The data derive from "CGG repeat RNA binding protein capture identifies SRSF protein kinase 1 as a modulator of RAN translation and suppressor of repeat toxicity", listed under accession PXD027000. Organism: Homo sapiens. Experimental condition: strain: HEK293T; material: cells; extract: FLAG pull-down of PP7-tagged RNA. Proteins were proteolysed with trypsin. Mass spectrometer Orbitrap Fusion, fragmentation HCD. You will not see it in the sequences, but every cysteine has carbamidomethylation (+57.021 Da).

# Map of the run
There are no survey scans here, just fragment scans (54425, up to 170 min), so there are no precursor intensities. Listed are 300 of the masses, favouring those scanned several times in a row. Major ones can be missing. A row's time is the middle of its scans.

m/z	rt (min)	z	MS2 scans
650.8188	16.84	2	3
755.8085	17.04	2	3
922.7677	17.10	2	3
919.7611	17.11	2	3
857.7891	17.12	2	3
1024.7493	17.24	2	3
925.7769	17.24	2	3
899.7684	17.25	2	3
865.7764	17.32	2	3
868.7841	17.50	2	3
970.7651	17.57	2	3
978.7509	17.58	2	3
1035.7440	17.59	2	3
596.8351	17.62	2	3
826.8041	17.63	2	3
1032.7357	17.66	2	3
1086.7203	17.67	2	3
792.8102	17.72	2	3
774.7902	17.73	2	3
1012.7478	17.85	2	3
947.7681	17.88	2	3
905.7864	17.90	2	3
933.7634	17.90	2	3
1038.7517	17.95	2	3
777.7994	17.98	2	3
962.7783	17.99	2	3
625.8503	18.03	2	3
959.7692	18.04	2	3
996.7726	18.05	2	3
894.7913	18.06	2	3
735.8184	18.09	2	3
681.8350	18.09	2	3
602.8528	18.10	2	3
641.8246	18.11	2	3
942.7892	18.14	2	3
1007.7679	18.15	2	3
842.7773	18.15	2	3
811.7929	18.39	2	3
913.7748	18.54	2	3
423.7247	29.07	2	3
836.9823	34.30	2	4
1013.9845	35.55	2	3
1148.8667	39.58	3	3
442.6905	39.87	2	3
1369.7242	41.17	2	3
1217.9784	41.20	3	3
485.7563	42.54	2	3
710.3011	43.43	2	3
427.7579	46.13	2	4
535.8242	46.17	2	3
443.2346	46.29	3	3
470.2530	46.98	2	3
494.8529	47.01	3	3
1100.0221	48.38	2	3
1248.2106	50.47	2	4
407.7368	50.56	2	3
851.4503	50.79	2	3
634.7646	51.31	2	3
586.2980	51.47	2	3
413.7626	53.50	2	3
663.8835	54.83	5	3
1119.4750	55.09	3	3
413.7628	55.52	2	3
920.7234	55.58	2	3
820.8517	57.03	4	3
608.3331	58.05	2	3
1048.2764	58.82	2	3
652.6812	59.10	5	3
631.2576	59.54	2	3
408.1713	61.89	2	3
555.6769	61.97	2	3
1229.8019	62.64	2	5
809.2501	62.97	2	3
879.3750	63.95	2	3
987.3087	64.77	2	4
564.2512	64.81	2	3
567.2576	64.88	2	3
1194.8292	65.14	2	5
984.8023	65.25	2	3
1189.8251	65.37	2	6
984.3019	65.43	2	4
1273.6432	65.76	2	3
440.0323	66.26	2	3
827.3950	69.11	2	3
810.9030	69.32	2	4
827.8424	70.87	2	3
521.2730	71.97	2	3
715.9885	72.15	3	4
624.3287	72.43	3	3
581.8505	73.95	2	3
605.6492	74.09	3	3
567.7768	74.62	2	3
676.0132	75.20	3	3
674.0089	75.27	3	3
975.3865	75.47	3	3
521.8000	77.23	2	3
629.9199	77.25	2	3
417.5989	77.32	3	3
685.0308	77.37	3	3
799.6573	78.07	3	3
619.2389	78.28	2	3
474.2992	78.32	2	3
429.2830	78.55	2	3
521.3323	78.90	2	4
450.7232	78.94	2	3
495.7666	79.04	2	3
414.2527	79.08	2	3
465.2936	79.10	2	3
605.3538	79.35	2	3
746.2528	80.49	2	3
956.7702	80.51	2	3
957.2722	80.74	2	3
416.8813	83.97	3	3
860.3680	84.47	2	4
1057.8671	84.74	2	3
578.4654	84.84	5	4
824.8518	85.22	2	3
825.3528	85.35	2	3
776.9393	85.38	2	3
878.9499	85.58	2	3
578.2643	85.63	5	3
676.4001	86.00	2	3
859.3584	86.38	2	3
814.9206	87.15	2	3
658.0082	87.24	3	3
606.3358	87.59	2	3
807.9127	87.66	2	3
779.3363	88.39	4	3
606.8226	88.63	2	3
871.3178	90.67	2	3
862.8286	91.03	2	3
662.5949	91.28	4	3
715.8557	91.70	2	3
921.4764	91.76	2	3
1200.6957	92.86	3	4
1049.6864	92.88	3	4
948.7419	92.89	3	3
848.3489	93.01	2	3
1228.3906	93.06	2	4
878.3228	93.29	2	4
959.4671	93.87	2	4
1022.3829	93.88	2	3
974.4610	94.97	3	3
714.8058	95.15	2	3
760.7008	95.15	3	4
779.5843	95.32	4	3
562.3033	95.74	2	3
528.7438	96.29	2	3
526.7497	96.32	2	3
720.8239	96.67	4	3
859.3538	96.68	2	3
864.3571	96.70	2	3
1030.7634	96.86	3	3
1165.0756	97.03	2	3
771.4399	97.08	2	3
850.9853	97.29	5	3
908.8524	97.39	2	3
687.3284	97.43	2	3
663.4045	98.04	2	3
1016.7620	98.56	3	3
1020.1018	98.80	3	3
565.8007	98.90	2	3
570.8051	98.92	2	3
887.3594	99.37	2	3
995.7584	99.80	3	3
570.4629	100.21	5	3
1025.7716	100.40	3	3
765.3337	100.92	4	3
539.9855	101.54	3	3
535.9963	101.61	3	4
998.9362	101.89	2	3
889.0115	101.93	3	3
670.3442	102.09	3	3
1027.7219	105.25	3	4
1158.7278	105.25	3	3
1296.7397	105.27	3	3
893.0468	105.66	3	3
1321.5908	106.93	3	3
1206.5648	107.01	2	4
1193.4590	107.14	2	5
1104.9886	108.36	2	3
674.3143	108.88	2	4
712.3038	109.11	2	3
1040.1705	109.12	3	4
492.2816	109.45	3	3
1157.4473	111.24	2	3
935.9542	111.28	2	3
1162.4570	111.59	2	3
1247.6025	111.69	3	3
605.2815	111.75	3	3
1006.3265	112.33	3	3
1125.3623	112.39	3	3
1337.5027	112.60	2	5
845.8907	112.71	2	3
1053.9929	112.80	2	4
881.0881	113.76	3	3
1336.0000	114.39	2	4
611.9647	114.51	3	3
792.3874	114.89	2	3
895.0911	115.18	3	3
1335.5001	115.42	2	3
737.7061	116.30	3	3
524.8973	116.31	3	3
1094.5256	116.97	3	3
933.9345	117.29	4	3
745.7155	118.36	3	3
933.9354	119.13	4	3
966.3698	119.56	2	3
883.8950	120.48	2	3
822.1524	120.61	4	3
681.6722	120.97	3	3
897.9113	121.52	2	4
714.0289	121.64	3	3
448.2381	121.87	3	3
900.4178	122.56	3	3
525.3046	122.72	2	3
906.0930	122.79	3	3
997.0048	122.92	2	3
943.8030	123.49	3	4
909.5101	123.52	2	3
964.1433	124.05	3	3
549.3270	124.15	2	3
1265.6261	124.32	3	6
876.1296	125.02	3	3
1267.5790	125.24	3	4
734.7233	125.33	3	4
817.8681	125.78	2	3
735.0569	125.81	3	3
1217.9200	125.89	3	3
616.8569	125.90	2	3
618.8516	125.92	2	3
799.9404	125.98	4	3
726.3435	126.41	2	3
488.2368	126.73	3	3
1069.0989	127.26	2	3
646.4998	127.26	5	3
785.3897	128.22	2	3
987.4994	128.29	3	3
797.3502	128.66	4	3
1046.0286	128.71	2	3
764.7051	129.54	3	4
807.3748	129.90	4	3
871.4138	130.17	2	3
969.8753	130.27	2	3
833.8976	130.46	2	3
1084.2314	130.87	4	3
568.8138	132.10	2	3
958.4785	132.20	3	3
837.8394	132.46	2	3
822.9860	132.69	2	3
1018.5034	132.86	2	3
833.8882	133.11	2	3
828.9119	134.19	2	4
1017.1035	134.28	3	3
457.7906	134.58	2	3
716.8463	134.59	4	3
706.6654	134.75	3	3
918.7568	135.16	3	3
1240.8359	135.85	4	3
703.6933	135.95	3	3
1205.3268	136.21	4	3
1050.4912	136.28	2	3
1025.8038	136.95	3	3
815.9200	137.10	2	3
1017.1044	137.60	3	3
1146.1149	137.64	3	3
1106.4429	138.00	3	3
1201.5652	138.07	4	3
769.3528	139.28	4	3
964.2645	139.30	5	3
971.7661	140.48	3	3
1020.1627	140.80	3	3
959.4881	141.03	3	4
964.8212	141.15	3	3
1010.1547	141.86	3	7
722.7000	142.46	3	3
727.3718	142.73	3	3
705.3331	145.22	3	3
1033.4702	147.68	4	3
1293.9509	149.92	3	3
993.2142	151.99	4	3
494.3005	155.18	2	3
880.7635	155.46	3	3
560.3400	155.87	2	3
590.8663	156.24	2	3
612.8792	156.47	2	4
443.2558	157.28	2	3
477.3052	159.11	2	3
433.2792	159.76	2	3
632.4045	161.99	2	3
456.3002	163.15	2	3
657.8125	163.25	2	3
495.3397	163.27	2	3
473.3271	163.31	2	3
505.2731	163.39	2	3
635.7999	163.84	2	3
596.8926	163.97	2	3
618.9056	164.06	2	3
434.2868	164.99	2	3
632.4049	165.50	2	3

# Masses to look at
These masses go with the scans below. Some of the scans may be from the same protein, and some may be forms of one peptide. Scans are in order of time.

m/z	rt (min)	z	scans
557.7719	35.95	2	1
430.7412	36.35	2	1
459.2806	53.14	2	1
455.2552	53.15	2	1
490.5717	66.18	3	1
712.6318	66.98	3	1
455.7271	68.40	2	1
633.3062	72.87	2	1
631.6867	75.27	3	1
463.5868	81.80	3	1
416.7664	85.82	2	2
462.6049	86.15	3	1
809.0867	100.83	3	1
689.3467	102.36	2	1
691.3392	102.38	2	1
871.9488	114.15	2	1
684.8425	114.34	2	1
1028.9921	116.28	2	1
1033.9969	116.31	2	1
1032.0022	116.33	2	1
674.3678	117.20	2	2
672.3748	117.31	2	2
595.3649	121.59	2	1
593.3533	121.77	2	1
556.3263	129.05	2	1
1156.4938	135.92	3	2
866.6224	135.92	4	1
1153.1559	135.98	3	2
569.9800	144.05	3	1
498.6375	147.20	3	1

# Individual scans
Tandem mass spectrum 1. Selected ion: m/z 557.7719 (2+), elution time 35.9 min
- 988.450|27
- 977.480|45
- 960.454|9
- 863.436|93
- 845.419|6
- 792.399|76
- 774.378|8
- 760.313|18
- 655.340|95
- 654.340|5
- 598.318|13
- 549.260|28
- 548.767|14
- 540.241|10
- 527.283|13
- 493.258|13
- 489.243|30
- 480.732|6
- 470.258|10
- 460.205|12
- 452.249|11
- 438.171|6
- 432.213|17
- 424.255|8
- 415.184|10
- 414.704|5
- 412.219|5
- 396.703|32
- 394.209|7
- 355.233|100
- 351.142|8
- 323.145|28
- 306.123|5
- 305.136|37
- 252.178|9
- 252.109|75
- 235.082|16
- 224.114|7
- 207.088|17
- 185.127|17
Call: no peptide assigned

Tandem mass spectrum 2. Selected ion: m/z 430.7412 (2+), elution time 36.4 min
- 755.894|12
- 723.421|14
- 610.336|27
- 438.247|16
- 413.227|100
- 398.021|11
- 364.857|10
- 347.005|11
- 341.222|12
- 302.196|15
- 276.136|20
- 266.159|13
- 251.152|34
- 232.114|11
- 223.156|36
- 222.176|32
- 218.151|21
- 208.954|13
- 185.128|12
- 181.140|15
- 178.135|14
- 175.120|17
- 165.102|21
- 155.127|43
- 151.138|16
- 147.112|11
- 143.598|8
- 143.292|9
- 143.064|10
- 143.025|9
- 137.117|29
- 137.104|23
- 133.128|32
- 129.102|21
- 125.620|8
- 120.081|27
Call: HLTASEAK[Label:2H(4)]
Assignment confidence: 0.99
Source protein: Flap endonuclease 1 (FEN1, P39748)
Fragment ions: 133.128 [y(1)-H2O]; 151.138 [y(1)]; 222.176 [y(2)]; 223.156 [a(2)]; 251.152 [b(2)]; 438.247 [y(4)]; 610.336 [y(6)]; 723.421 [y(7)]

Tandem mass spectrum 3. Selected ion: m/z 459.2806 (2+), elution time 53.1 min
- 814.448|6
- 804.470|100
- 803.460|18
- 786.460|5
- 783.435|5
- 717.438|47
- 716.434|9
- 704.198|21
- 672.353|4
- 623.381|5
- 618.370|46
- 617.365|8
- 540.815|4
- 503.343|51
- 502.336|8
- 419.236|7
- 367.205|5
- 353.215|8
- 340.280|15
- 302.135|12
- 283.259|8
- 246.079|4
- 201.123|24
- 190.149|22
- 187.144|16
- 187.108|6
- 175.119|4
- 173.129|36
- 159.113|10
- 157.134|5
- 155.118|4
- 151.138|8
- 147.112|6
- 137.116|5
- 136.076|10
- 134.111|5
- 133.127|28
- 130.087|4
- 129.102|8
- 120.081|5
Call: LSVDYGK[Label:2H(4)]K[Label:2H(4)]
Assignment confidence: 0.99
Source protein: Tubulin alpha-1B chain (TUBA1B, P68363) (or a close relative)
Fragment ions: 133.127 [y(1)-H2O]; 134.111 [y(1)-NH3]; 136.076 [imm Y]; 151.138 [y(1)]; 159.113 [internal-SV-CO]; 173.129 [a(2)]; 187.108 [internal-SV]; 190.149 [internal-GK[Label:2H(4)]]; 201.123 [b(2)]; 283.259 [y(2)]; 302.135 [internal-SVD]; 340.280 [y(3)]; 353.215 [internal-YGK[Label:2H(4)]]; 503.343 [y(4)]; 618.370 [y(5)]; 717.438 [y(6)]; 786.460 [y(7)-H2O]; 804.470 [y(7)]

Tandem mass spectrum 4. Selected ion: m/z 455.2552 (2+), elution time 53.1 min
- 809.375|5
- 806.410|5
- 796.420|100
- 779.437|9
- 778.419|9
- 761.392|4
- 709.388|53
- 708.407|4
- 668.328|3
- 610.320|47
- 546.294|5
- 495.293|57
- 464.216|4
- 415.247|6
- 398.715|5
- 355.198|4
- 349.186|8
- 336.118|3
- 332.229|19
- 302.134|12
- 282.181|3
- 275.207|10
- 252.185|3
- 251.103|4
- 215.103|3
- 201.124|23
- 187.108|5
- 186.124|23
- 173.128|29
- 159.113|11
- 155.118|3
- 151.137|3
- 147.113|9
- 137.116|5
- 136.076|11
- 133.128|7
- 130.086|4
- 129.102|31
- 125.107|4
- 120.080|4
Compared with scan 3, the neutral mass is about 8.05 Da lighter. Recurring here: that scan's b(2). Shifted by that mass: scan 3's y(2) to 275.207, y(3) to 332.229, y(4) to 495.293, y(5) to 610.320, y(6) to 709.388.
Call: LSVDYGKK
Assignment confidence: 0.99
Source protein: Tubulin alpha-1B chain (TUBA1B, P68363) (or a close relative)
Fragment ions: 129.102 [y(1)-H2O]; 130.086 [y(1)-NH3]; 136.076 [imm Y]; 147.113 [y(1)]; 159.113 [internal-SV-CO]; 173.128 [a(2)]; 186.124 [internal-GK]; 187.108 [internal-SV]; 201.124 [b(2)]; 215.103 [internal-VD]; 275.207 [y(2)]; 282.181 [b(3)-H2O]; 302.134 [internal-SVD]; 332.229 [y(3)]; 336.118 [internal-DYG]; 349.186 [internal-YGK]; 355.198 [y(6)++]; 398.715 [y(7)++]; 464.216 [internal-DYGK]; 495.293 [y(4)]; 610.320 [y(5)]; 709.388 [y(6)]; 796.420 [y(7)]

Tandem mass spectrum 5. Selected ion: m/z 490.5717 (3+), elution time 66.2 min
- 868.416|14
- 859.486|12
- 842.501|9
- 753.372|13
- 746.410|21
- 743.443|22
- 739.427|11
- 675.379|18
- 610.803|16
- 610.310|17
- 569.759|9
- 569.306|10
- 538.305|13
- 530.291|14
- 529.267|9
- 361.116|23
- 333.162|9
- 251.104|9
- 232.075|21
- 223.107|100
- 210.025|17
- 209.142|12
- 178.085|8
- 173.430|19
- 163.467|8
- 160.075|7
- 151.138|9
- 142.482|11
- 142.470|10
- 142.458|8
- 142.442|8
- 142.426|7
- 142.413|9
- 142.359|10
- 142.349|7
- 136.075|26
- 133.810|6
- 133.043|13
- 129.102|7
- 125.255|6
Call: SYCAEIAHNVSSK[Label:2H(4)]
Assignment confidence: 0.99
Source protein: Large ribosomal subunit protein eL32 (RPL32, P62910)
Fragment ions: 133.043 [imm C(cam)]; 136.075 [imm Y]; 151.138 [y(1)]; 223.107 [a(2)]; 232.075 [internal-CA]; 251.104 [b(2)]; 361.116 [internal-CAE]; 530.291 [y(10)++]; 538.305 [y(5)]; 610.310 [y(11)++]; 675.379 [y(6)]; 746.410 [y(7)]; 859.486 [y(8)]

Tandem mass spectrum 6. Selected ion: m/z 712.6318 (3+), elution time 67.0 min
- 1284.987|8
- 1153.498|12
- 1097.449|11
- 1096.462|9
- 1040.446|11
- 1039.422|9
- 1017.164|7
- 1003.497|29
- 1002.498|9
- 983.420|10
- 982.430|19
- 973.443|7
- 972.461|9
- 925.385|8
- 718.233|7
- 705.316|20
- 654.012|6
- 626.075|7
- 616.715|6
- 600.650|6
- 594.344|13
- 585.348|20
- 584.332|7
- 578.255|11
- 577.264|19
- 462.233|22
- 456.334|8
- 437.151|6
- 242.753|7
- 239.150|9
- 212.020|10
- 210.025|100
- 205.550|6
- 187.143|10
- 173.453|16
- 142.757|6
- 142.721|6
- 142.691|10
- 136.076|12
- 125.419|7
Call: HQGGWTDGGSGGGGGYQDGGYR[Label:13C(6)15N(4)]
Assignment confidence: 0.90
Source protein: Protein FAM98A (FAM98A, Q8NCA5)
Fragment ions: 136.076 [imm Y]; 462.233 [y(4)]; 577.264 [y(5)]; 705.316 [y(6)]; 982.430 [y(9)]; 1096.462 [y(11)]; 1097.449 [b(12)]; 1153.498 [y(12)]

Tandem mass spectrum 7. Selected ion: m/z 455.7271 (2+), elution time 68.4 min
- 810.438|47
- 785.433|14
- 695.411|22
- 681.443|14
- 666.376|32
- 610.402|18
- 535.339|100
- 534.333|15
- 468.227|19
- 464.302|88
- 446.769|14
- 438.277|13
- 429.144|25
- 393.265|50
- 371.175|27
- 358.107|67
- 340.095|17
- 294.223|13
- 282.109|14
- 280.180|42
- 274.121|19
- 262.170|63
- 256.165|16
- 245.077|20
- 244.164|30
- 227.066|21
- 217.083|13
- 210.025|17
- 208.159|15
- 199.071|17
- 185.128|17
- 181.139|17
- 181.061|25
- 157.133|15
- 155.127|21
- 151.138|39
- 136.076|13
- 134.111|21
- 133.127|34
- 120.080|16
Call: EDMAALEK[Label:2H(4)]
Assignment confidence: 0.99
Source protein: Tubulin alpha-1B chain (TUBA1B, P68363) (or a close relative)
Fragment ions: 133.127 [y(1)-H2O]; 134.111 [y(1)-NH3]; 151.138 [y(1)]; 157.133 [internal-AL-CO]; 185.128 [internal-AL]; 217.083 [a(2)]; 227.066 [b(2)-H2O]; 245.077 [b(2)]; 256.165 [internal-AAL]; 262.170 [y(2)-H2O]; 274.121 [internal-MAA]; 280.180 [y(2)]; 358.107 [b(3)-H2O]; 393.265 [y(3)]; 429.144 [b(4)-H2O]; 464.302 [y(4)]; 535.339 [y(5)]; 666.376 [y(6)]

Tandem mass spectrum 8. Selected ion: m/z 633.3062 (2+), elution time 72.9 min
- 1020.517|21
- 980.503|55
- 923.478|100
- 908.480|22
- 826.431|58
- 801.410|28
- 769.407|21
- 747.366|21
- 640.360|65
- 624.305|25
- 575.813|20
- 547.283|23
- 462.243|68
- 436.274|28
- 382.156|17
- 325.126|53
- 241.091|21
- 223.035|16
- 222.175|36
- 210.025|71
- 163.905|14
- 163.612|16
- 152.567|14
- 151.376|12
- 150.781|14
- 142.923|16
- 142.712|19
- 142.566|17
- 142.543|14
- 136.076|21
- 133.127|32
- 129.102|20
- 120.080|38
Call: GGGGGGPGEGFDVAK[Label:2H(4)]
Assignment confidence: 0.99
Source protein: Developmentally-regulated GTP-binding protein 1 (DRG1, Q9Y295)
Fragment ions: 120.080 [imm F]; 133.127 [y(1)-H2O]; 222.175 [y(2)]; 325.126 [b(6)-H2O]; 436.274 [y(4)]; 462.243 [y(9)++]; 624.305 [precursor-H2O++]; 640.360 [y(6)]; 769.407 [y(7)]; 826.431 [y(8)]; 923.478 [y(9)]; 980.503 [y(10)]

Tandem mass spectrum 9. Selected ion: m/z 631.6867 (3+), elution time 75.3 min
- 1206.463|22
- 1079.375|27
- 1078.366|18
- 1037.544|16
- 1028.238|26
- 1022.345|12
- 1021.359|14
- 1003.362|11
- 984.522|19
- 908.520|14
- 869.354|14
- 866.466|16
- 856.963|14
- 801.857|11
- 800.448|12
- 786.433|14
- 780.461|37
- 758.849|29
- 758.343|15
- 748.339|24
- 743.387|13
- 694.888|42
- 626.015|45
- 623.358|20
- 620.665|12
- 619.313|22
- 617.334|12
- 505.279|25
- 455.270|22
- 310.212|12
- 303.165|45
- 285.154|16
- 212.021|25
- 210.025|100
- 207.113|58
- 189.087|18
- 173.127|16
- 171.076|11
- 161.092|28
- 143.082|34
Call: R[Label:13C(6)]NLDIER[Label:13C(6)]PTYTNLNR[Label:13C(6)]
Assignment confidence: 0.75
Alternative assignments: something else, 0.25
Source protein: Tubulin alpha-1B chain (TUBA1B, P68363) (or a close relative), if the peptide is right
Fragment ions: 455.270 [b(7)++]; 505.279 [b(4)]; 623.358 [y(5)]; 626.015 [precursor-NH3+++]; 694.888 [y(11)++]; 743.387 [b(12)++]; 856.963 [b(14)++]; 984.522 [y(8)]

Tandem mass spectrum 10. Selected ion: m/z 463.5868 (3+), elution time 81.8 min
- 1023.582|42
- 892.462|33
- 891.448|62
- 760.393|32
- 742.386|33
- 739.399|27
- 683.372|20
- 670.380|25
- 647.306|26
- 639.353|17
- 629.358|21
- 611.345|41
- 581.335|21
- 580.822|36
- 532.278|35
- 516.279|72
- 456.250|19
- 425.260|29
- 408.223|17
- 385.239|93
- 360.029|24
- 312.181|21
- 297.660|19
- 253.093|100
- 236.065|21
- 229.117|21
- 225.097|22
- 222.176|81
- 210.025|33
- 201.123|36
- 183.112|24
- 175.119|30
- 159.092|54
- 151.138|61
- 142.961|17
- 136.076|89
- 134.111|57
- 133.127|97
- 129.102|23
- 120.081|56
Call: LDHK[Label:2H(4)]FDLMYAK[Label:2H(4)]
Assignment confidence: 0.99
Source protein: Tubulin alpha-1B chain (TUBA1B, P68363) (or a close relative)
Fragment ions: 120.081 [imm F]; 133.127 [y(1)-H2O]; 134.111 [y(1)-NH3]; 136.076 [imm Y]; 151.138 [y(1)]; 201.123 [a(2)]; 222.176 [y(2)]; 225.097 [internal-DH-CO]; 229.117 [b(2)]; 253.093 [internal-DH]; 385.239 [y(3)]; 516.279 [y(4)]; 532.278 [internal-DHK[Label:2H(4)]F]; 580.822 [y(9)++]; 629.358 [y(5)]; 742.386 [b(6)-H2O]; 760.393 [b(6)]; 891.448 [y(7)]; 1023.582 [y(8)]

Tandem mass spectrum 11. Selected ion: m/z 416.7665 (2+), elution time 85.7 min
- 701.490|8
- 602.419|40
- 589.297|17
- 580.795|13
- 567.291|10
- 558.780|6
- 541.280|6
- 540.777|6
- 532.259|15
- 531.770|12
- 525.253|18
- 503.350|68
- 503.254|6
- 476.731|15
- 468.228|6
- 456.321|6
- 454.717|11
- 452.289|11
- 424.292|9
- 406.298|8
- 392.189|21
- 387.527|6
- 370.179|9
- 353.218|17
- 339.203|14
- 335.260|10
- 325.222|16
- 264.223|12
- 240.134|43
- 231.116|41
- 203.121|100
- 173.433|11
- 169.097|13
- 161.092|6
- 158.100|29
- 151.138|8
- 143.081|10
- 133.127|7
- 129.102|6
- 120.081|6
Call: MVVPAALK[Label:2H(4)]
Assignment confidence: 0.99
Source protein: Large ribosomal subunit protein uL13 (RPL13A, P40429) (or a close relative)
Fragment ions: 133.127 [y(1)-H2O]; 143.081 [internal-AA]; 151.138 [y(1)]; 169.097 [internal-PA]; 203.121 [a(2)]; 231.116 [b(2)]; 240.134 [internal-PAA]; 264.223 [y(2)]; 335.260 [y(3)]; 339.203 [internal-VPAA]; 353.218 [internal-PAAL]; 406.298 [y(4)]; 503.350 [y(5)]; 602.419 [y(6)]; 701.490 [y(7)]

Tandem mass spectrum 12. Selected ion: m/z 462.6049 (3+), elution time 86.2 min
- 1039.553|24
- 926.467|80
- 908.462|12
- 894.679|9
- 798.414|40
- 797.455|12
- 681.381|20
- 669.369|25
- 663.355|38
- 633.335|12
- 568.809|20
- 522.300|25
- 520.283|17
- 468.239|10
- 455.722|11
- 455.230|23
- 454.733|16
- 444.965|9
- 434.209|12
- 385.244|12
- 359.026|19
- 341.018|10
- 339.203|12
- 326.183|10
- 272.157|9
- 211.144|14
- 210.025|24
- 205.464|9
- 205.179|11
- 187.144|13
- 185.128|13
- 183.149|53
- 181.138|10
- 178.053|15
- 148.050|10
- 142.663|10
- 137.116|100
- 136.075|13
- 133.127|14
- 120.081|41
Call: K[Label:13C(6)15N(2)]LPIQEFHLSR[Label:13C(6)15N(4)]
Assignment confidence: 0.99
Source protein: Flap endonuclease 1 (FEN1, P39748)
Fragment ions: 120.081 [imm F]; 183.149 [internal-LP-CO]; 185.128 [y(1)]; 211.144 [internal-LP]; 272.157 [y(2)]; 326.183 [y(5)-H2O++]; 339.203 [internal-PIQ]; 385.244 [y(3)]; 454.733 [y(7)-H2O++]; 455.230 [y(7)-NH3++]; 520.283 [y(8)++]; 522.300 [y(4)]; 568.809 [y(9)++]; 669.369 [y(5)]; 798.414 [y(6)]; 908.462 [y(7)-H2O]; 926.467 [y(7)]; 1039.553 [y(8)]

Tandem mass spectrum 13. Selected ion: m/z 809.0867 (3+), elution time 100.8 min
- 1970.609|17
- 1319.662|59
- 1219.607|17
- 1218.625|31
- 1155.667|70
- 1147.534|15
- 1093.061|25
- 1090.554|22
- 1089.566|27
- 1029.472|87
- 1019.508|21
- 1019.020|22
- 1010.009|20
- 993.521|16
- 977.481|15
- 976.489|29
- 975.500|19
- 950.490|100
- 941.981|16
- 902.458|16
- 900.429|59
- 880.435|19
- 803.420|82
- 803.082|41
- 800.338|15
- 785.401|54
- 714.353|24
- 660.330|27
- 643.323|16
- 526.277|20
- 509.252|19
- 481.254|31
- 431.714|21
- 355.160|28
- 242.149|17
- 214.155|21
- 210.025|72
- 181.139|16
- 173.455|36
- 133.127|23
Call: QLFHPEQLITGK[Label:2H(4)]EDAANNYAR[Label:13C(6)]
Assignment confidence: 0.99
Source protein: Tubulin alpha-1B chain (TUBA1B, P68363) (or a close relative)
Fragment ions: 181.139 [y(1)]; 214.155 [a(2)]; 242.149 [b(2)]; 355.160 [internal-PEQ]; 431.714 [b(7)-H2O++]; 509.252 [b(4)-NH3]; 526.277 [b(4)]; 643.323 [y(5)]; 660.330 [y(12)++]; 714.353 [y(6)]; 785.401 [y(7)]; 803.082 [precursor-H2O+++]; 803.420 [precursor-NH3+++]; 880.435 [b(7)]; 900.429 [y(8)]; 941.981 [y(17)-NH3++]; 950.490 [y(17)++]; 975.500 [b(8)-H2O]; 976.489 [b(8)-NH3]; 993.521 [b(8)]; 1010.009 [y(18)-H2O++]; 1019.020 [y(18)++]; 1029.472 [y(9)]; 1089.566 [b(9)-NH3]; 1218.625 [y(11)]; 1319.662 [y(12)]

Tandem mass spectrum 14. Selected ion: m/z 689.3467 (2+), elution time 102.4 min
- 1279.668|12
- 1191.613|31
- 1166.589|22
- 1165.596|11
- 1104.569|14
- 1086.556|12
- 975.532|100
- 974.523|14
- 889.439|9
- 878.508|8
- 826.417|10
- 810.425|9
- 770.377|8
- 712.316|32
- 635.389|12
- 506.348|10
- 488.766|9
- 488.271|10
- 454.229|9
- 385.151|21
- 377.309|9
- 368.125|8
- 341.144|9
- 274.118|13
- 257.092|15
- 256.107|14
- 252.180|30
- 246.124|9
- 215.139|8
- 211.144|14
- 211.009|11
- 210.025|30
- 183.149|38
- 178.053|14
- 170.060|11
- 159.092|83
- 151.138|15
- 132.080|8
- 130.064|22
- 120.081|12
Call: WSEPNEEELIK[Label:2H(4)]
Assignment confidence: 0.99
Source protein: Flap endonuclease 1 (FEN1, P39748)
Fragment ions: 151.138 [y(1)]; 159.092 [imm W]; 246.124 [a(2)]; 256.107 [b(2)-H2O]; 274.118 [b(2)]; 341.144 [internal-EPN]; 377.309 [y(3)]; 385.151 [b(3)-H2O]; 488.271 [y(8)++]; 506.348 [y(4)]; 635.389 [y(5)]; 712.316 [internal-PNEEEL]; 975.532 [y(8)]; 1086.556 [y(9)-H2O]; 1104.569 [y(9)]; 1191.613 [y(10)]

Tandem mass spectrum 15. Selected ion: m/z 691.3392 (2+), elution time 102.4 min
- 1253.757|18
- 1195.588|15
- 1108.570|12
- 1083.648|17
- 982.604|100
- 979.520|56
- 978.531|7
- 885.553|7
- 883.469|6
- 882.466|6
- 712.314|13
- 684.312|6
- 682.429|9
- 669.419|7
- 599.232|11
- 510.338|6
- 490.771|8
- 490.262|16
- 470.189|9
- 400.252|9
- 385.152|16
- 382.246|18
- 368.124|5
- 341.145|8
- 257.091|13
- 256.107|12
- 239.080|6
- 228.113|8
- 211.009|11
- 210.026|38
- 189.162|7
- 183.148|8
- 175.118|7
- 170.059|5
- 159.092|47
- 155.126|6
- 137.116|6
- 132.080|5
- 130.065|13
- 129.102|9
Compared with scan 14, the neutral mass is about 3.98 Da heavier. Moved by the same mass, divided by the ion's charge: scan 14's y(1) to 155.126, y(4) to 510.338, y(8) to 979.520, y(8)++ to 490.262, y(9) to 1108.570.
Call: WSEPNEEELIK[Label:13C(6)15N(2)]
Assignment confidence: 0.99
Source protein: Flap endonuclease 1 (FEN1, P39748)
Fragment ions: 137.116 [y(1)-H2O]; 155.126 [y(1)]; 159.092 [imm W]; 256.107 [b(2)-H2O]; 341.145 [internal-EPN]; 385.152 [b(3)-H2O]; 470.189 [internal-EPNE]; 490.262 [y(8)++]; 510.338 [y(4)]; 599.232 [internal-PNEEE]; 712.314 [internal-PNEEEL]; 882.466 [y(7)]; 883.469 [y(7) isotope]; 979.520 [y(8)]; 1108.570 [y(9)]; 1195.588 [y(10)]

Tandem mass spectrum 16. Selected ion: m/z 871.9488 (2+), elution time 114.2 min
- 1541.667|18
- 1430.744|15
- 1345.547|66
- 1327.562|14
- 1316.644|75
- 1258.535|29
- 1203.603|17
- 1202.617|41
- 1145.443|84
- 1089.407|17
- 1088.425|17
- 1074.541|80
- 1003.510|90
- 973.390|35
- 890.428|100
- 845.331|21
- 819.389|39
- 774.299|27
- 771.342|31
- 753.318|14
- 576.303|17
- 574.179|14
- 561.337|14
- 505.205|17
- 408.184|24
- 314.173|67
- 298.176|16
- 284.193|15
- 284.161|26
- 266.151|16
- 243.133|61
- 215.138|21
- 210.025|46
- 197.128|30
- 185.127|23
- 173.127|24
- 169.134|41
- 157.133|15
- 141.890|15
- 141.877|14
Call: IEAINQAIANEYEVR[Label:13C(6)15N(4)]
Assignment confidence: 0.99
Source protein: Protein FAM98A (FAM98A, Q8NCA5)
Fragment ions: 185.127 [y(1)]; 215.138 [a(2)]; 243.133 [b(2)]; 284.193 [y(2)]; 314.173 [b(3)]; 576.303 [y(4)]; 819.389 [y(6)]; 890.428 [y(7)]; 1003.510 [y(8)]; 1074.541 [y(9)]; 1202.617 [y(10)]; 1316.644 [y(11)]

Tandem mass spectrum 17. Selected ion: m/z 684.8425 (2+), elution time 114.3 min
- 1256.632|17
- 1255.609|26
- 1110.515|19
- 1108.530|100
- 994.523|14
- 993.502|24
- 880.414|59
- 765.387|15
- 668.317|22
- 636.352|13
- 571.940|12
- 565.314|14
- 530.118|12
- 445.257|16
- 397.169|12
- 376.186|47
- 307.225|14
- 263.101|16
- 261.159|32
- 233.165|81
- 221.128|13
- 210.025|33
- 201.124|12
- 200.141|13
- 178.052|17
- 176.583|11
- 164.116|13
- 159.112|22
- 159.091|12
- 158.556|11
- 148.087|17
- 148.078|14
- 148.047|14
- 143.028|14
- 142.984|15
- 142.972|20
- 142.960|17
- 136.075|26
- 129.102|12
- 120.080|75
Call: IFDIDEAEEGVK[Label:2H(4)]
Assignment confidence: 0.99
Source protein: Eukaryotic translation initiation factor 2 subunit 2 (EIF2S2, P20042)
Fragment ions: 120.080 [imm F]; 233.165 [a(2)]; 261.159 [b(2)]; 263.101 [internal-FD]; 307.225 [y(3)]; 376.186 [b(3)]; 565.314 [y(5)]; 636.352 [y(6)]; 765.387 [y(7)]; 880.414 [y(8)]; 993.502 [y(9)]; 1108.530 [y(10)]; 1255.609 [y(11)]

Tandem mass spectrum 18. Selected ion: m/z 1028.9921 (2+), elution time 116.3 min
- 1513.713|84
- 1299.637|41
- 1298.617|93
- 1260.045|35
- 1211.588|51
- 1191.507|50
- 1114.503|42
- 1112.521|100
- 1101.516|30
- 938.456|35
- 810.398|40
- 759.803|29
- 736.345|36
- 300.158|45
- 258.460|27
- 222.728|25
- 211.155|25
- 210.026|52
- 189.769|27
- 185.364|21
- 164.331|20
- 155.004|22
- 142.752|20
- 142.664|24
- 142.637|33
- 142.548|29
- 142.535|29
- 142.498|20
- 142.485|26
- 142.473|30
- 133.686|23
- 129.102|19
Call: LEGMLSQSVSSQYNMAGVR
Assignment confidence: 0.90
Source protein: Methylosome subunit pICln (CLNS1A, P54105)
Fragment ions: 300.158 [b(3)]; 810.398 [y(7)]; 938.456 [y(8)]; 1112.521 [y(10)]; 1211.588 [y(11)]; 1298.617 [y(12)]; 1513.713 [y(14)]

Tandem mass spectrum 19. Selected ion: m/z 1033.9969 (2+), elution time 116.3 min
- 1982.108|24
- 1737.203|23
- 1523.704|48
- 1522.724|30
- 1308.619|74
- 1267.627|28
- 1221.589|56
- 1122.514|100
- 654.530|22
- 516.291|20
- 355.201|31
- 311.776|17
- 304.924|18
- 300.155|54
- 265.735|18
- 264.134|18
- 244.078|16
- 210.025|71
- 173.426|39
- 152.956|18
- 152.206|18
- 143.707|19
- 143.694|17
Against scan 18, the neutral mass is about 10.01 Da heavier. The peaks in common include that scan's b(3). Moved by the same mass: scan 18's y(10) to 1122.514, y(11) to 1221.589, y(12) to 1308.619, y(14) to 1523.704.
Call: LEGMLSQSVSSQYNMAGVR[Label:13C(6)15N(4)]
Assignment confidence: 0.90
Source protein: Methylosome subunit pICln (CLNS1A, P54105)
Fragment ions: 300.155 [b(3)]; 1122.514 [y(10)]; 1221.589 [y(11)]; 1308.619 [y(12)]; 1523.704 [y(14)]

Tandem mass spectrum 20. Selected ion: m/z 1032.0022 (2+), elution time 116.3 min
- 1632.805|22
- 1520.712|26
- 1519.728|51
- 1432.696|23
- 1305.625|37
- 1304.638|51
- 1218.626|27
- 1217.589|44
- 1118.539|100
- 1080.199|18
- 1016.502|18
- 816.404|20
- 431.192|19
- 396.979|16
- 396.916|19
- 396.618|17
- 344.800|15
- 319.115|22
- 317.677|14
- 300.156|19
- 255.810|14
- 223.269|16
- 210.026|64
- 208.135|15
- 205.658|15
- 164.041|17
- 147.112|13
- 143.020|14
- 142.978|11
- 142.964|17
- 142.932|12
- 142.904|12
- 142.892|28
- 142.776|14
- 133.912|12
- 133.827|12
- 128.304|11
Compared with scan 18, the neutral mass is about 6.02 Da heavier. Shared peaks include scan 18's b(3). Shifted by that mass: that scan's y(7) to 816.404, y(10) to 1118.539, y(11) to 1217.589, y(12) to 1304.638, y(14) to 1519.728.
Call: LEGMLSQSVSSQYNMAGVR[Label:13C(6)]
Assignment confidence: 0.90
Source protein: Methylosome subunit pICln (CLNS1A, P54105)
Fragment ions: 300.156 [b(3)]; 431.192 [b(4)]; 816.404 [y(7)]; 1118.539 [y(10)]; 1217.589 [y(11)]; 1304.638 [y(12)]; 1432.696 [y(13)]; 1519.728 [y(14)]; 1632.805 [y(15)]

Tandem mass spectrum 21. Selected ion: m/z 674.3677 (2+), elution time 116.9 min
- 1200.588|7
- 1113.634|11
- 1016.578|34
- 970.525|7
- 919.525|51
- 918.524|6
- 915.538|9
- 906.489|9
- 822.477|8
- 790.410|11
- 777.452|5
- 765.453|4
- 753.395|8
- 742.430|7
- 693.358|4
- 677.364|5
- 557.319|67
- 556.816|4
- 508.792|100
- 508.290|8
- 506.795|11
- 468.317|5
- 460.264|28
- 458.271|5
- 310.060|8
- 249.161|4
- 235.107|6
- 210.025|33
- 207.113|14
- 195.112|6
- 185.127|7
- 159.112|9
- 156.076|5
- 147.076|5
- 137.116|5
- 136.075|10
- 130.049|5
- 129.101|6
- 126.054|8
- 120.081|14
Call: SFPPPGPAEGLLR[Label:13C(6)15N(4)]
Assignment confidence: 0.99
Source protein: Methylosome subunit pICln (CLNS1A, P54105)
Fragment ions: 120.081 [imm F]; 185.127 [y(1)]; 195.112 [internal-PP]; 207.113 [a(2)]; 235.107 [b(2)]; 460.264 [y(9)++]; 468.317 [y(4)]; 508.792 [y(10)++]; 557.319 [y(11)++]; 765.453 [y(7)]; 822.477 [y(8)]; 919.525 [y(9)]; 1016.578 [y(10)]; 1113.634 [y(11)]

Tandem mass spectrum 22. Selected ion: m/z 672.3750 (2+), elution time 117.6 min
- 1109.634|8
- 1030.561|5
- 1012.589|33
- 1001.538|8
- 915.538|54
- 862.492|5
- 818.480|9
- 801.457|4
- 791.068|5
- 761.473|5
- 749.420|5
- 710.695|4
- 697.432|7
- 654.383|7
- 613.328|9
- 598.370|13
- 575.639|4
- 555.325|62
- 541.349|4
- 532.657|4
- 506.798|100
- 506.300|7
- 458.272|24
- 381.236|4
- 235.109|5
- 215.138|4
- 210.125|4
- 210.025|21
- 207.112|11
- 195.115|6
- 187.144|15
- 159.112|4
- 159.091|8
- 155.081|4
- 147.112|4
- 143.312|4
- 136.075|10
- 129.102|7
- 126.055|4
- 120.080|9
Against scan 21, the neutral mass is about 3.99 Da lighter. Recurring here: scan 21's b(2). Moved by the same mass, divided by the ion's charge: that scan's y(7) to 761.473, y(8) to 818.480, y(9) to 915.538, y(9)++ to 458.272, y(10) to 1012.589.
Call: SFPPPGPAEGLLR[Label:13C(6)]
Assignment confidence: 0.85
Alternative assignments: something else, 0.15
Source protein: Methylosome subunit pICln (CLNS1A, P54105)
Fragment ions: 120.080 [imm F]; 155.081 [internal-PG]; 195.115 [internal-PP]; 207.112 [a(2)]; 235.109 [b(2)]; 381.236 [y(7)++]; 458.272 [y(9)++]; 506.798 [y(10)++]; 555.325 [y(11)++]; 761.473 [y(7)]; 801.457 [y(8)-NH3]; 818.480 [y(8)]; 915.538 [y(9)]; 1012.589 [y(10)]; 1109.634 [y(11)]

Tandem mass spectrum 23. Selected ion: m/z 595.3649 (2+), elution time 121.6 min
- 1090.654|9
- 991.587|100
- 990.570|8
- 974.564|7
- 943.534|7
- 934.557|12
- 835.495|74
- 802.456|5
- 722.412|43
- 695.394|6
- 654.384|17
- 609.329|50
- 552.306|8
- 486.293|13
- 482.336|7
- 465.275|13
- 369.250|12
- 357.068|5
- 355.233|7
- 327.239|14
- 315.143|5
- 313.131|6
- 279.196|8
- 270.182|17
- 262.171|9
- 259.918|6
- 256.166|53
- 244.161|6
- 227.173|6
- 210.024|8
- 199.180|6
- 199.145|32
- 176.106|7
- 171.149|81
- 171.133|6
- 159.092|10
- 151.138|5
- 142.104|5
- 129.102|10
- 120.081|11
Call: VVGVLLGSWQK[Label:2H(4)]
Assignment confidence: 0.99
Source protein: 26S proteasome non-ATPase regulatory subunit 7 (PSMD7, P51665)
Fragment ions: 151.138 [y(1)]; 159.092 [imm W]; 171.149 [a(2)]; 199.145 [b(2)]; 199.180 [internal-LL-CO]; 227.173 [internal-LL]; 256.166 [b(3)]; 262.171 [y(2)-NH3]; 270.182 [internal-GVL]; 279.196 [y(2)]; 315.143 [internal-WQ]; 327.239 [a(4)]; 355.233 [b(4)]; 369.250 [internal-VGVL]; 465.275 [y(3)]; 552.306 [y(4)]; 609.329 [y(5)]; 722.412 [y(6)]; 835.495 [y(7)]; 934.557 [y(8)]; 974.564 [y(9)-NH3]; 991.587 [y(9)]; 1090.654 [y(10)]

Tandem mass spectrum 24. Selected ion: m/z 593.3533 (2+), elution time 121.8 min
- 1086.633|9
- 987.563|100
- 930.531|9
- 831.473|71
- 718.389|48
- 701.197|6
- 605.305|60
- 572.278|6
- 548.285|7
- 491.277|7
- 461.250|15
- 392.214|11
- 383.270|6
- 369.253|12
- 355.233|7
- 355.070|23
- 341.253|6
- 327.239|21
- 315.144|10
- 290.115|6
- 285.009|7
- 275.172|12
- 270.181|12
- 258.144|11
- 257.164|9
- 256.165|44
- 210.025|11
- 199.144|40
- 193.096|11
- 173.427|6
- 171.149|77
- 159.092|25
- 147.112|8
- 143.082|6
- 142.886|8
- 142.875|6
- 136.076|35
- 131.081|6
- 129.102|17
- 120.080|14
Compared with scan 23, this peptide measures about 4.02 Da lighter. Recurring here: that scan's b(2), b(3) and b(4). Shifted by that mass: scan 23's y(1) to 147.112, y(2) to 275.172, y(3) to 461.250, y(4) to 548.285, y(5) to 605.305.
Call: VVGVLLGSWQK
Assignment confidence: 0.99
Source protein: 26S proteasome non-ATPase regulatory subunit 7 (PSMD7, P51665)
Fragment ions: 129.102 [y(1)-H2O]; 147.112 [y(1)]; 159.092 [imm W]; 171.149 [a(2)]; 199.144 [b(2)]; 256.165 [b(3)]; 258.144 [y(2)-NH3]; 270.181 [internal-GVL]; 275.172 [y(2)]; 315.144 [internal-WQ]; 327.239 [a(4)]; 355.233 [b(4)]; 369.253 [internal-VGVL]; 461.250 [y(3)]; 548.285 [y(4)]; 605.305 [y(5)]; 718.389 [y(6)]; 831.473 [y(7)]; 987.563 [y(9)]; 1086.633 [y(10)]

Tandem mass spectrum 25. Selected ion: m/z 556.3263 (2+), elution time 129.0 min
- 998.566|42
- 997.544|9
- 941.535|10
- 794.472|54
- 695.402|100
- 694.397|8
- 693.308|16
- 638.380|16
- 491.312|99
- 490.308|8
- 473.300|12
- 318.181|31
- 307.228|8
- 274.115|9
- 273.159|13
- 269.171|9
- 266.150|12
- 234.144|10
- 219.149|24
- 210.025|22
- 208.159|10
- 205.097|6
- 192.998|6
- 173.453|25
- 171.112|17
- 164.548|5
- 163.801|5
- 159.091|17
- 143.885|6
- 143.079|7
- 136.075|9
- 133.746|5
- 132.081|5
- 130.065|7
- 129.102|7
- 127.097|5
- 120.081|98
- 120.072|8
Call: IGFVGFPSVGK[Label:2H(4)]
Assignment confidence: 0.99
Source protein: Developmentally-regulated GTP-binding protein 1 (DRG1, Q9Y295)
Fragment ions: 120.081 [imm F]; 171.112 [b(2)]; 205.097 [internal-GF]; 208.159 [y(2)]; 307.228 [y(3)]; 318.181 [b(3)]; 473.300 [y(5)-H2O]; 491.312 [y(5)]; 638.380 [y(6)]; 695.402 [y(7)]; 794.472 [y(8)]; 941.535 [y(9)]; 998.566 [y(10)]

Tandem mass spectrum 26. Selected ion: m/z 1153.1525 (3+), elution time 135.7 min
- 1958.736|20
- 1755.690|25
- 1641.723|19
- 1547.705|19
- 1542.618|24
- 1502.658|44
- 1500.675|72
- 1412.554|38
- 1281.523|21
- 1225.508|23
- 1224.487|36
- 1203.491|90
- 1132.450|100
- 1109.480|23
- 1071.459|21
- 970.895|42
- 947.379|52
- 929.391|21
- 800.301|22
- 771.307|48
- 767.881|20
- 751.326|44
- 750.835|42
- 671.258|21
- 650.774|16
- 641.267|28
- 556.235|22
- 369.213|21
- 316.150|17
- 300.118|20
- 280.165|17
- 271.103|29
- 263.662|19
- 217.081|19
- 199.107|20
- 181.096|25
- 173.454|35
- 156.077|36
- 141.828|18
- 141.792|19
Call: TEDSIRDYEDGMEVDTTPTVAGQFEDADVDH
Assignment confidence: 0.98
Source protein: Methylosome subunit pICln (CLNS1A, P54105)
Fragment ions: 156.077 [y(1)]; 181.096 [internal-TP-H2O]; 199.107 [internal-TP]; 217.081 [internal-DT]; 271.103 [y(2)]; 316.150 [internal-DSI]; 369.213 [internal-PTVA]; 556.235 [y(5)]; 641.267 [b(11)++]; 671.258 [y(6)]; 750.835 [y(14)++]; 771.307 [b(13)++]; 800.301 [y(7)]; 947.379 [y(8)]; 970.895 [b(17)-NH3++]; 1109.480 [b(9)]; 1132.450 [y(10)]; 1203.491 [y(11)]; 1224.487 [b(10)]; 1281.523 [b(11)]; 1412.554 [b(12)]; 1500.675 [y(14)]; 1755.690 [b(15)]

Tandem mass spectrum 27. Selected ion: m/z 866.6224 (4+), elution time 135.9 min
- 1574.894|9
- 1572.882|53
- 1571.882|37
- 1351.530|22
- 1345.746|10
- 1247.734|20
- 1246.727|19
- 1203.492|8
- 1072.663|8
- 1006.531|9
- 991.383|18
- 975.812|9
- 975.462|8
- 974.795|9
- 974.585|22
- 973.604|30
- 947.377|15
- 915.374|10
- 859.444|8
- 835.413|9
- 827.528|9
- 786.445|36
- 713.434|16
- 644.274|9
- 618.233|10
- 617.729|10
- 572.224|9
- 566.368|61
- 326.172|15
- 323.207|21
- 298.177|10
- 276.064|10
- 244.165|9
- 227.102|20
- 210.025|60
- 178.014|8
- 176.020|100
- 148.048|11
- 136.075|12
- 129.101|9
Compared with scan 26, the neutral mass is about 6.02 Da heavier. Shared peaks include that scan's y(8) and y(11). Shifted by that mass, divided by the ion's charge: scan 26's b(11)++ to 644.274.
Call: TEDSIR[Label:13C(6)]DYEDGMEVDTTPTVAGQFEDADVDH
Assignment confidence: 0.55
Alternative assignments: something else, 0.45
Source protein: Methylosome subunit pICln (CLNS1A, P54105), if the peptide is right
Fragment ions: 136.075 [imm Y]; 644.274 [b(11)++]; 947.377 [y(8)]; 1203.492 [y(11)]

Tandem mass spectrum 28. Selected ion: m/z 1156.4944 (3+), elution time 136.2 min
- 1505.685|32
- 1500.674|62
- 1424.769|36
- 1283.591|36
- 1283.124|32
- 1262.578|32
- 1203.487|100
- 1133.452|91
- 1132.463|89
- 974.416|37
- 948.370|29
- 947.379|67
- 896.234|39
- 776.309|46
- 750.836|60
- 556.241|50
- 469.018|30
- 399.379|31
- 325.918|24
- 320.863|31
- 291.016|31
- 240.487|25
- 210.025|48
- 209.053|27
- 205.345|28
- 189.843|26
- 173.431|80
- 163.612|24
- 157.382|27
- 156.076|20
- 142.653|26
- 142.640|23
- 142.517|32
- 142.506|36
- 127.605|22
Compared with scan 26, the neutral mass is about 10.03 Da heavier. The peaks in common include that scan's y(1), y(5), y(8), y(10), y(11), y(14) and y(14)++. Moved by the same mass, divided by the ion's charge: that scan's b(13)++ to 776.309.
Call: TEDSIR[Label:13C(6)15N(4)]DYEDGMEVDTTPTVAGQFEDADVDH
Assignment confidence: 0.60
Alternative assignments: something else, 0.40
Source protein: Methylosome subunit pICln (CLNS1A, P54105), if the peptide is right
Fragment ions: 156.076 [y(1)]; 556.241 [y(5)]; 750.836 [y(14)++]; 776.309 [b(13)++]; 947.379 [y(8)]; 1132.463 [y(10)]; 1203.487 [y(11)]; 1500.674 [y(14)]

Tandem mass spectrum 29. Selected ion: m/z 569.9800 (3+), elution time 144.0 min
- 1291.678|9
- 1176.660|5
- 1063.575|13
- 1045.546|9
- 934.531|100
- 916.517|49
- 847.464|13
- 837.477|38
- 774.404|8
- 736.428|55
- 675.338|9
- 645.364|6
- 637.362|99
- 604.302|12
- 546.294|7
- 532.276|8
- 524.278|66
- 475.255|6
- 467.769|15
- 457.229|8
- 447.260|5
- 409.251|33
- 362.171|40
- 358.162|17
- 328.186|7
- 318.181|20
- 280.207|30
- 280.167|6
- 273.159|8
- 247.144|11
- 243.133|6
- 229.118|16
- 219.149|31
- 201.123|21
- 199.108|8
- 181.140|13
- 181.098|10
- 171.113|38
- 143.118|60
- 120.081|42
Call: AVFVDLEPTVIDEVR[Label:13C(6)]
Assignment confidence: 0.99
Source protein: Tubulin alpha-1B chain (TUBA1B, P68363) (or a close relative)
Fragment ions: 120.081 [imm F]; 143.118 [a(2)]; 171.113 [b(2)]; 181.098 [internal-PT-H2O]; 181.140 [y(1)]; 199.108 [internal-PT]; 201.123 [internal-TV]; 219.149 [internal-VF-CO]; 229.118 [internal-DL]; 243.133 [internal-LE]; 247.144 [internal-VF]; 280.207 [y(2)]; 318.181 [b(3)]; 328.186 [internal-VDL]; 358.162 [internal-DLE]; 362.171 [internal-FVD]; 409.251 [y(3)]; 457.229 [internal-VDLE]; 467.769 [y(8)++]; 475.255 [internal-FVDL]; 524.278 [y(4)]; 532.276 [b(5)]; 637.362 [y(5)]; 645.364 [b(6)]; 736.428 [y(6)]; 774.404 [b(7)]; 837.477 [y(7)]; 916.517 [y(8)-H2O]; 934.531 [y(8)]; 1063.575 [y(9)]; 1176.660 [y(10)]; 1291.678 [y(11)]

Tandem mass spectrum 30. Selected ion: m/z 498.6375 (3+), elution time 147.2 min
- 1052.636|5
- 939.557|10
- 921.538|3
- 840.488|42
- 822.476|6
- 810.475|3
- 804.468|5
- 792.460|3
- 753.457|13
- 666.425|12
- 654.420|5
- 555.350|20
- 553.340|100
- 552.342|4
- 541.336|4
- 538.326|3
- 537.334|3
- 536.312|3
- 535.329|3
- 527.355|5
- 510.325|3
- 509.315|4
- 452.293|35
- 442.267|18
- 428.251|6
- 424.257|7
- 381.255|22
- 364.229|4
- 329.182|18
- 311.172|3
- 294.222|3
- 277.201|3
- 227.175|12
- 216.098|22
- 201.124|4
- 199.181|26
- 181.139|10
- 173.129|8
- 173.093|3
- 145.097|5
Call: LISQIVSSITASLR[Label:13C(6)]
Assignment confidence: 0.99
Source protein: Tubulin alpha-1B chain (TUBA1B, P68363) (or a close relative)
Fragment ions: 145.097 [internal-TA-CO]; 173.093 [internal-TA]; 173.129 [internal-IS-CO]; 181.139 [y(1)]; 199.181 [a(2)]; 201.124 [internal-IS]; 216.098 [internal-SQ]; 227.175 [b(2)]; 294.222 [y(2)]; 311.172 [internal-ISQ-H2O]; 329.182 [internal-ISQ]; 364.229 [y(3)-NH3]; 381.255 [y(3)]; 424.257 [b(4)-H2O]; 428.251 [internal-SQIV]; 442.267 [b(4)]; 452.293 [y(4)]; 527.355 [a(5)]; 535.329 [y(5)-H2O]; 536.312 [y(5)-NH3]; 537.334 [b(5)-H2O]; 538.326 [b(5)-NH3]; 553.340 [y(5)]; 555.350 [b(5)]; 654.420 [b(6)]; 666.425 [y(6)]; 753.457 [y(7)]; 810.475 [b(8)-H2O]; 822.476 [y(8)-H2O]; 840.488 [y(8)]; 921.538 [y(9)-H2O]; 939.557 [y(9)]; 1052.636 [y(10)]

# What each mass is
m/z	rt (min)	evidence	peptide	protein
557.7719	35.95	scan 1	unknown	-
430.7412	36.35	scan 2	HLTASEAK[Label:2H(4)]	FEN1
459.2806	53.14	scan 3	LSVDYGK[Label:2H(4)]K[Label:2H(4)]	TUBA1B (or a close relative)
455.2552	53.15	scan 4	LSVDYGKK	TUBA1B (or a close relative)
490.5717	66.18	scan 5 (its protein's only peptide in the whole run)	SYCAEIAHNVSSK[Label:2H(4)]	RPL32 (rests on one peptide)
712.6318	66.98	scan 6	HQGGWTDGGSGGGGGYQDGGYR[Label:13C(6)15N(4)]	FAM98A
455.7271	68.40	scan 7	EDMAALEK[Label:2H(4)]	TUBA1B (or a close relative)
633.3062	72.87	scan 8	GGGGGGPGEGFDVAK[Label:2H(4)]	DRG1
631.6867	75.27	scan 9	R[Label:13C(6)]NLDIER[Label:13C(6)]PTYTNLNR[Label:13C(6)] (uncertain)	TUBA1B (or a close relative), if the peptide is right
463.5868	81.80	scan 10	LDHK[Label:2H(4)]FDLMYAK[Label:2H(4)]	TUBA1B (or a close relative)
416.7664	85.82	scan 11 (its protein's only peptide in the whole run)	MVVPAALK[Label:2H(4)]	RPL13A (or a close relative) (rests on one peptide)
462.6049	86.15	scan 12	K[Label:13C(6)15N(2)]LPIQEFHLSR[Label:13C(6)15N(4)]	FEN1
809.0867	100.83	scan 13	QLFHPEQLITGK[Label:2H(4)]EDAANNYAR[Label:13C(6)]	TUBA1B (or a close relative)
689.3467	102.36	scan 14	WSEPNEEELIK[Label:2H(4)]	FEN1
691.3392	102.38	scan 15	WSEPNEEELIK[Label:13C(6)15N(2)]	FEN1
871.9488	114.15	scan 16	IEAINQAIANEYEVR[Label:13C(6)15N(4)]	FAM98A
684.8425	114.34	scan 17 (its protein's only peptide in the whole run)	IFDIDEAEEGVK[Label:2H(4)]	EIF2S2 (rests on one peptide)
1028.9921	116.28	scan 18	LEGMLSQSVSSQYNMAGVR	CLNS1A
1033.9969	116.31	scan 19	LEGMLSQSVSSQYNMAGVR[Label:13C(6)15N(4)]	CLNS1A
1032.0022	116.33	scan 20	LEGMLSQSVSSQYNMAGVR[Label:13C(6)]	CLNS1A
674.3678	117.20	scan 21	SFPPPGPAEGLLR[Label:13C(6)15N(4)]	CLNS1A
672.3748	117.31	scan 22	SFPPPGPAEGLLR[Label:13C(6)]	CLNS1A
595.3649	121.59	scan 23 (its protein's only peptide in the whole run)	VVGVLLGSWQK[Label:2H(4)]	PSMD7 (rests on one peptide)
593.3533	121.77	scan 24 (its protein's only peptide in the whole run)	VVGVLLGSWQK	PSMD7 (rests on one peptide)
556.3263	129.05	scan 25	IGFVGFPSVGK[Label:2H(4)]	DRG1
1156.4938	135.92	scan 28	TEDSIR[Label:13C(6)15N(4)]DYEDGMEVDTTPTVAGQFEDADVDH (uncertain)	CLNS1A, if the peptide is right
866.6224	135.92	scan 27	TEDSIR[Label:13C(6)]DYEDGMEVDTTPTVAGQFEDADVDH (uncertain)	CLNS1A, if the peptide is right
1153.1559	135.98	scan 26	TEDSIRDYEDGMEVDTTPTVAGQFEDADVDH	CLNS1A
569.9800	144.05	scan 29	AVFVDLEPTVIDEVR[Label:13C(6)]	TUBA1B (or a close relative)
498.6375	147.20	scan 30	LISQIVSSITASLR[Label:13C(6)]	TUBA1B (or a close relative)

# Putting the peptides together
- Scans 2, 12, 14 and 15: 3 peptides of Flap endonuclease 1 (FEN1, P39748). These scans cover residues 193-211 and 298-308 of its 380 residues.
- Scans 3, 4, 7, 10, 13, 29 and 30: 6 peptides of Tubulin alpha-1B chain (TUBA1B, P68363). These scans cover residues 65-79, 85-105, 157-164, 230-243, 391-401 and 423-430 of its 451 residues. Each could also come from a close relative. Scan 9 may belong here too.
- Scans 6 and 16: 2 peptides of Protein FAM98A (FAM98A, Q8NCA5). These scans cover residues 204-218 and 379-400 of its 518 residues.
- Scans 8 and 25: 2 peptides of Developmentally-regulated GTP-binding protein 1 (DRG1, Q9Y295). These scans cover residues 47-61 and 67-77 of its 367 residues.
- Scans 18, 19, 20, 21, 22 and 26: 3 peptides of Methylosome subunit pICln (CLNS1A, P54105). These scans cover residues 6-18 and 188-237 of its 237 residues. Scans 27 and 28 may belong here too.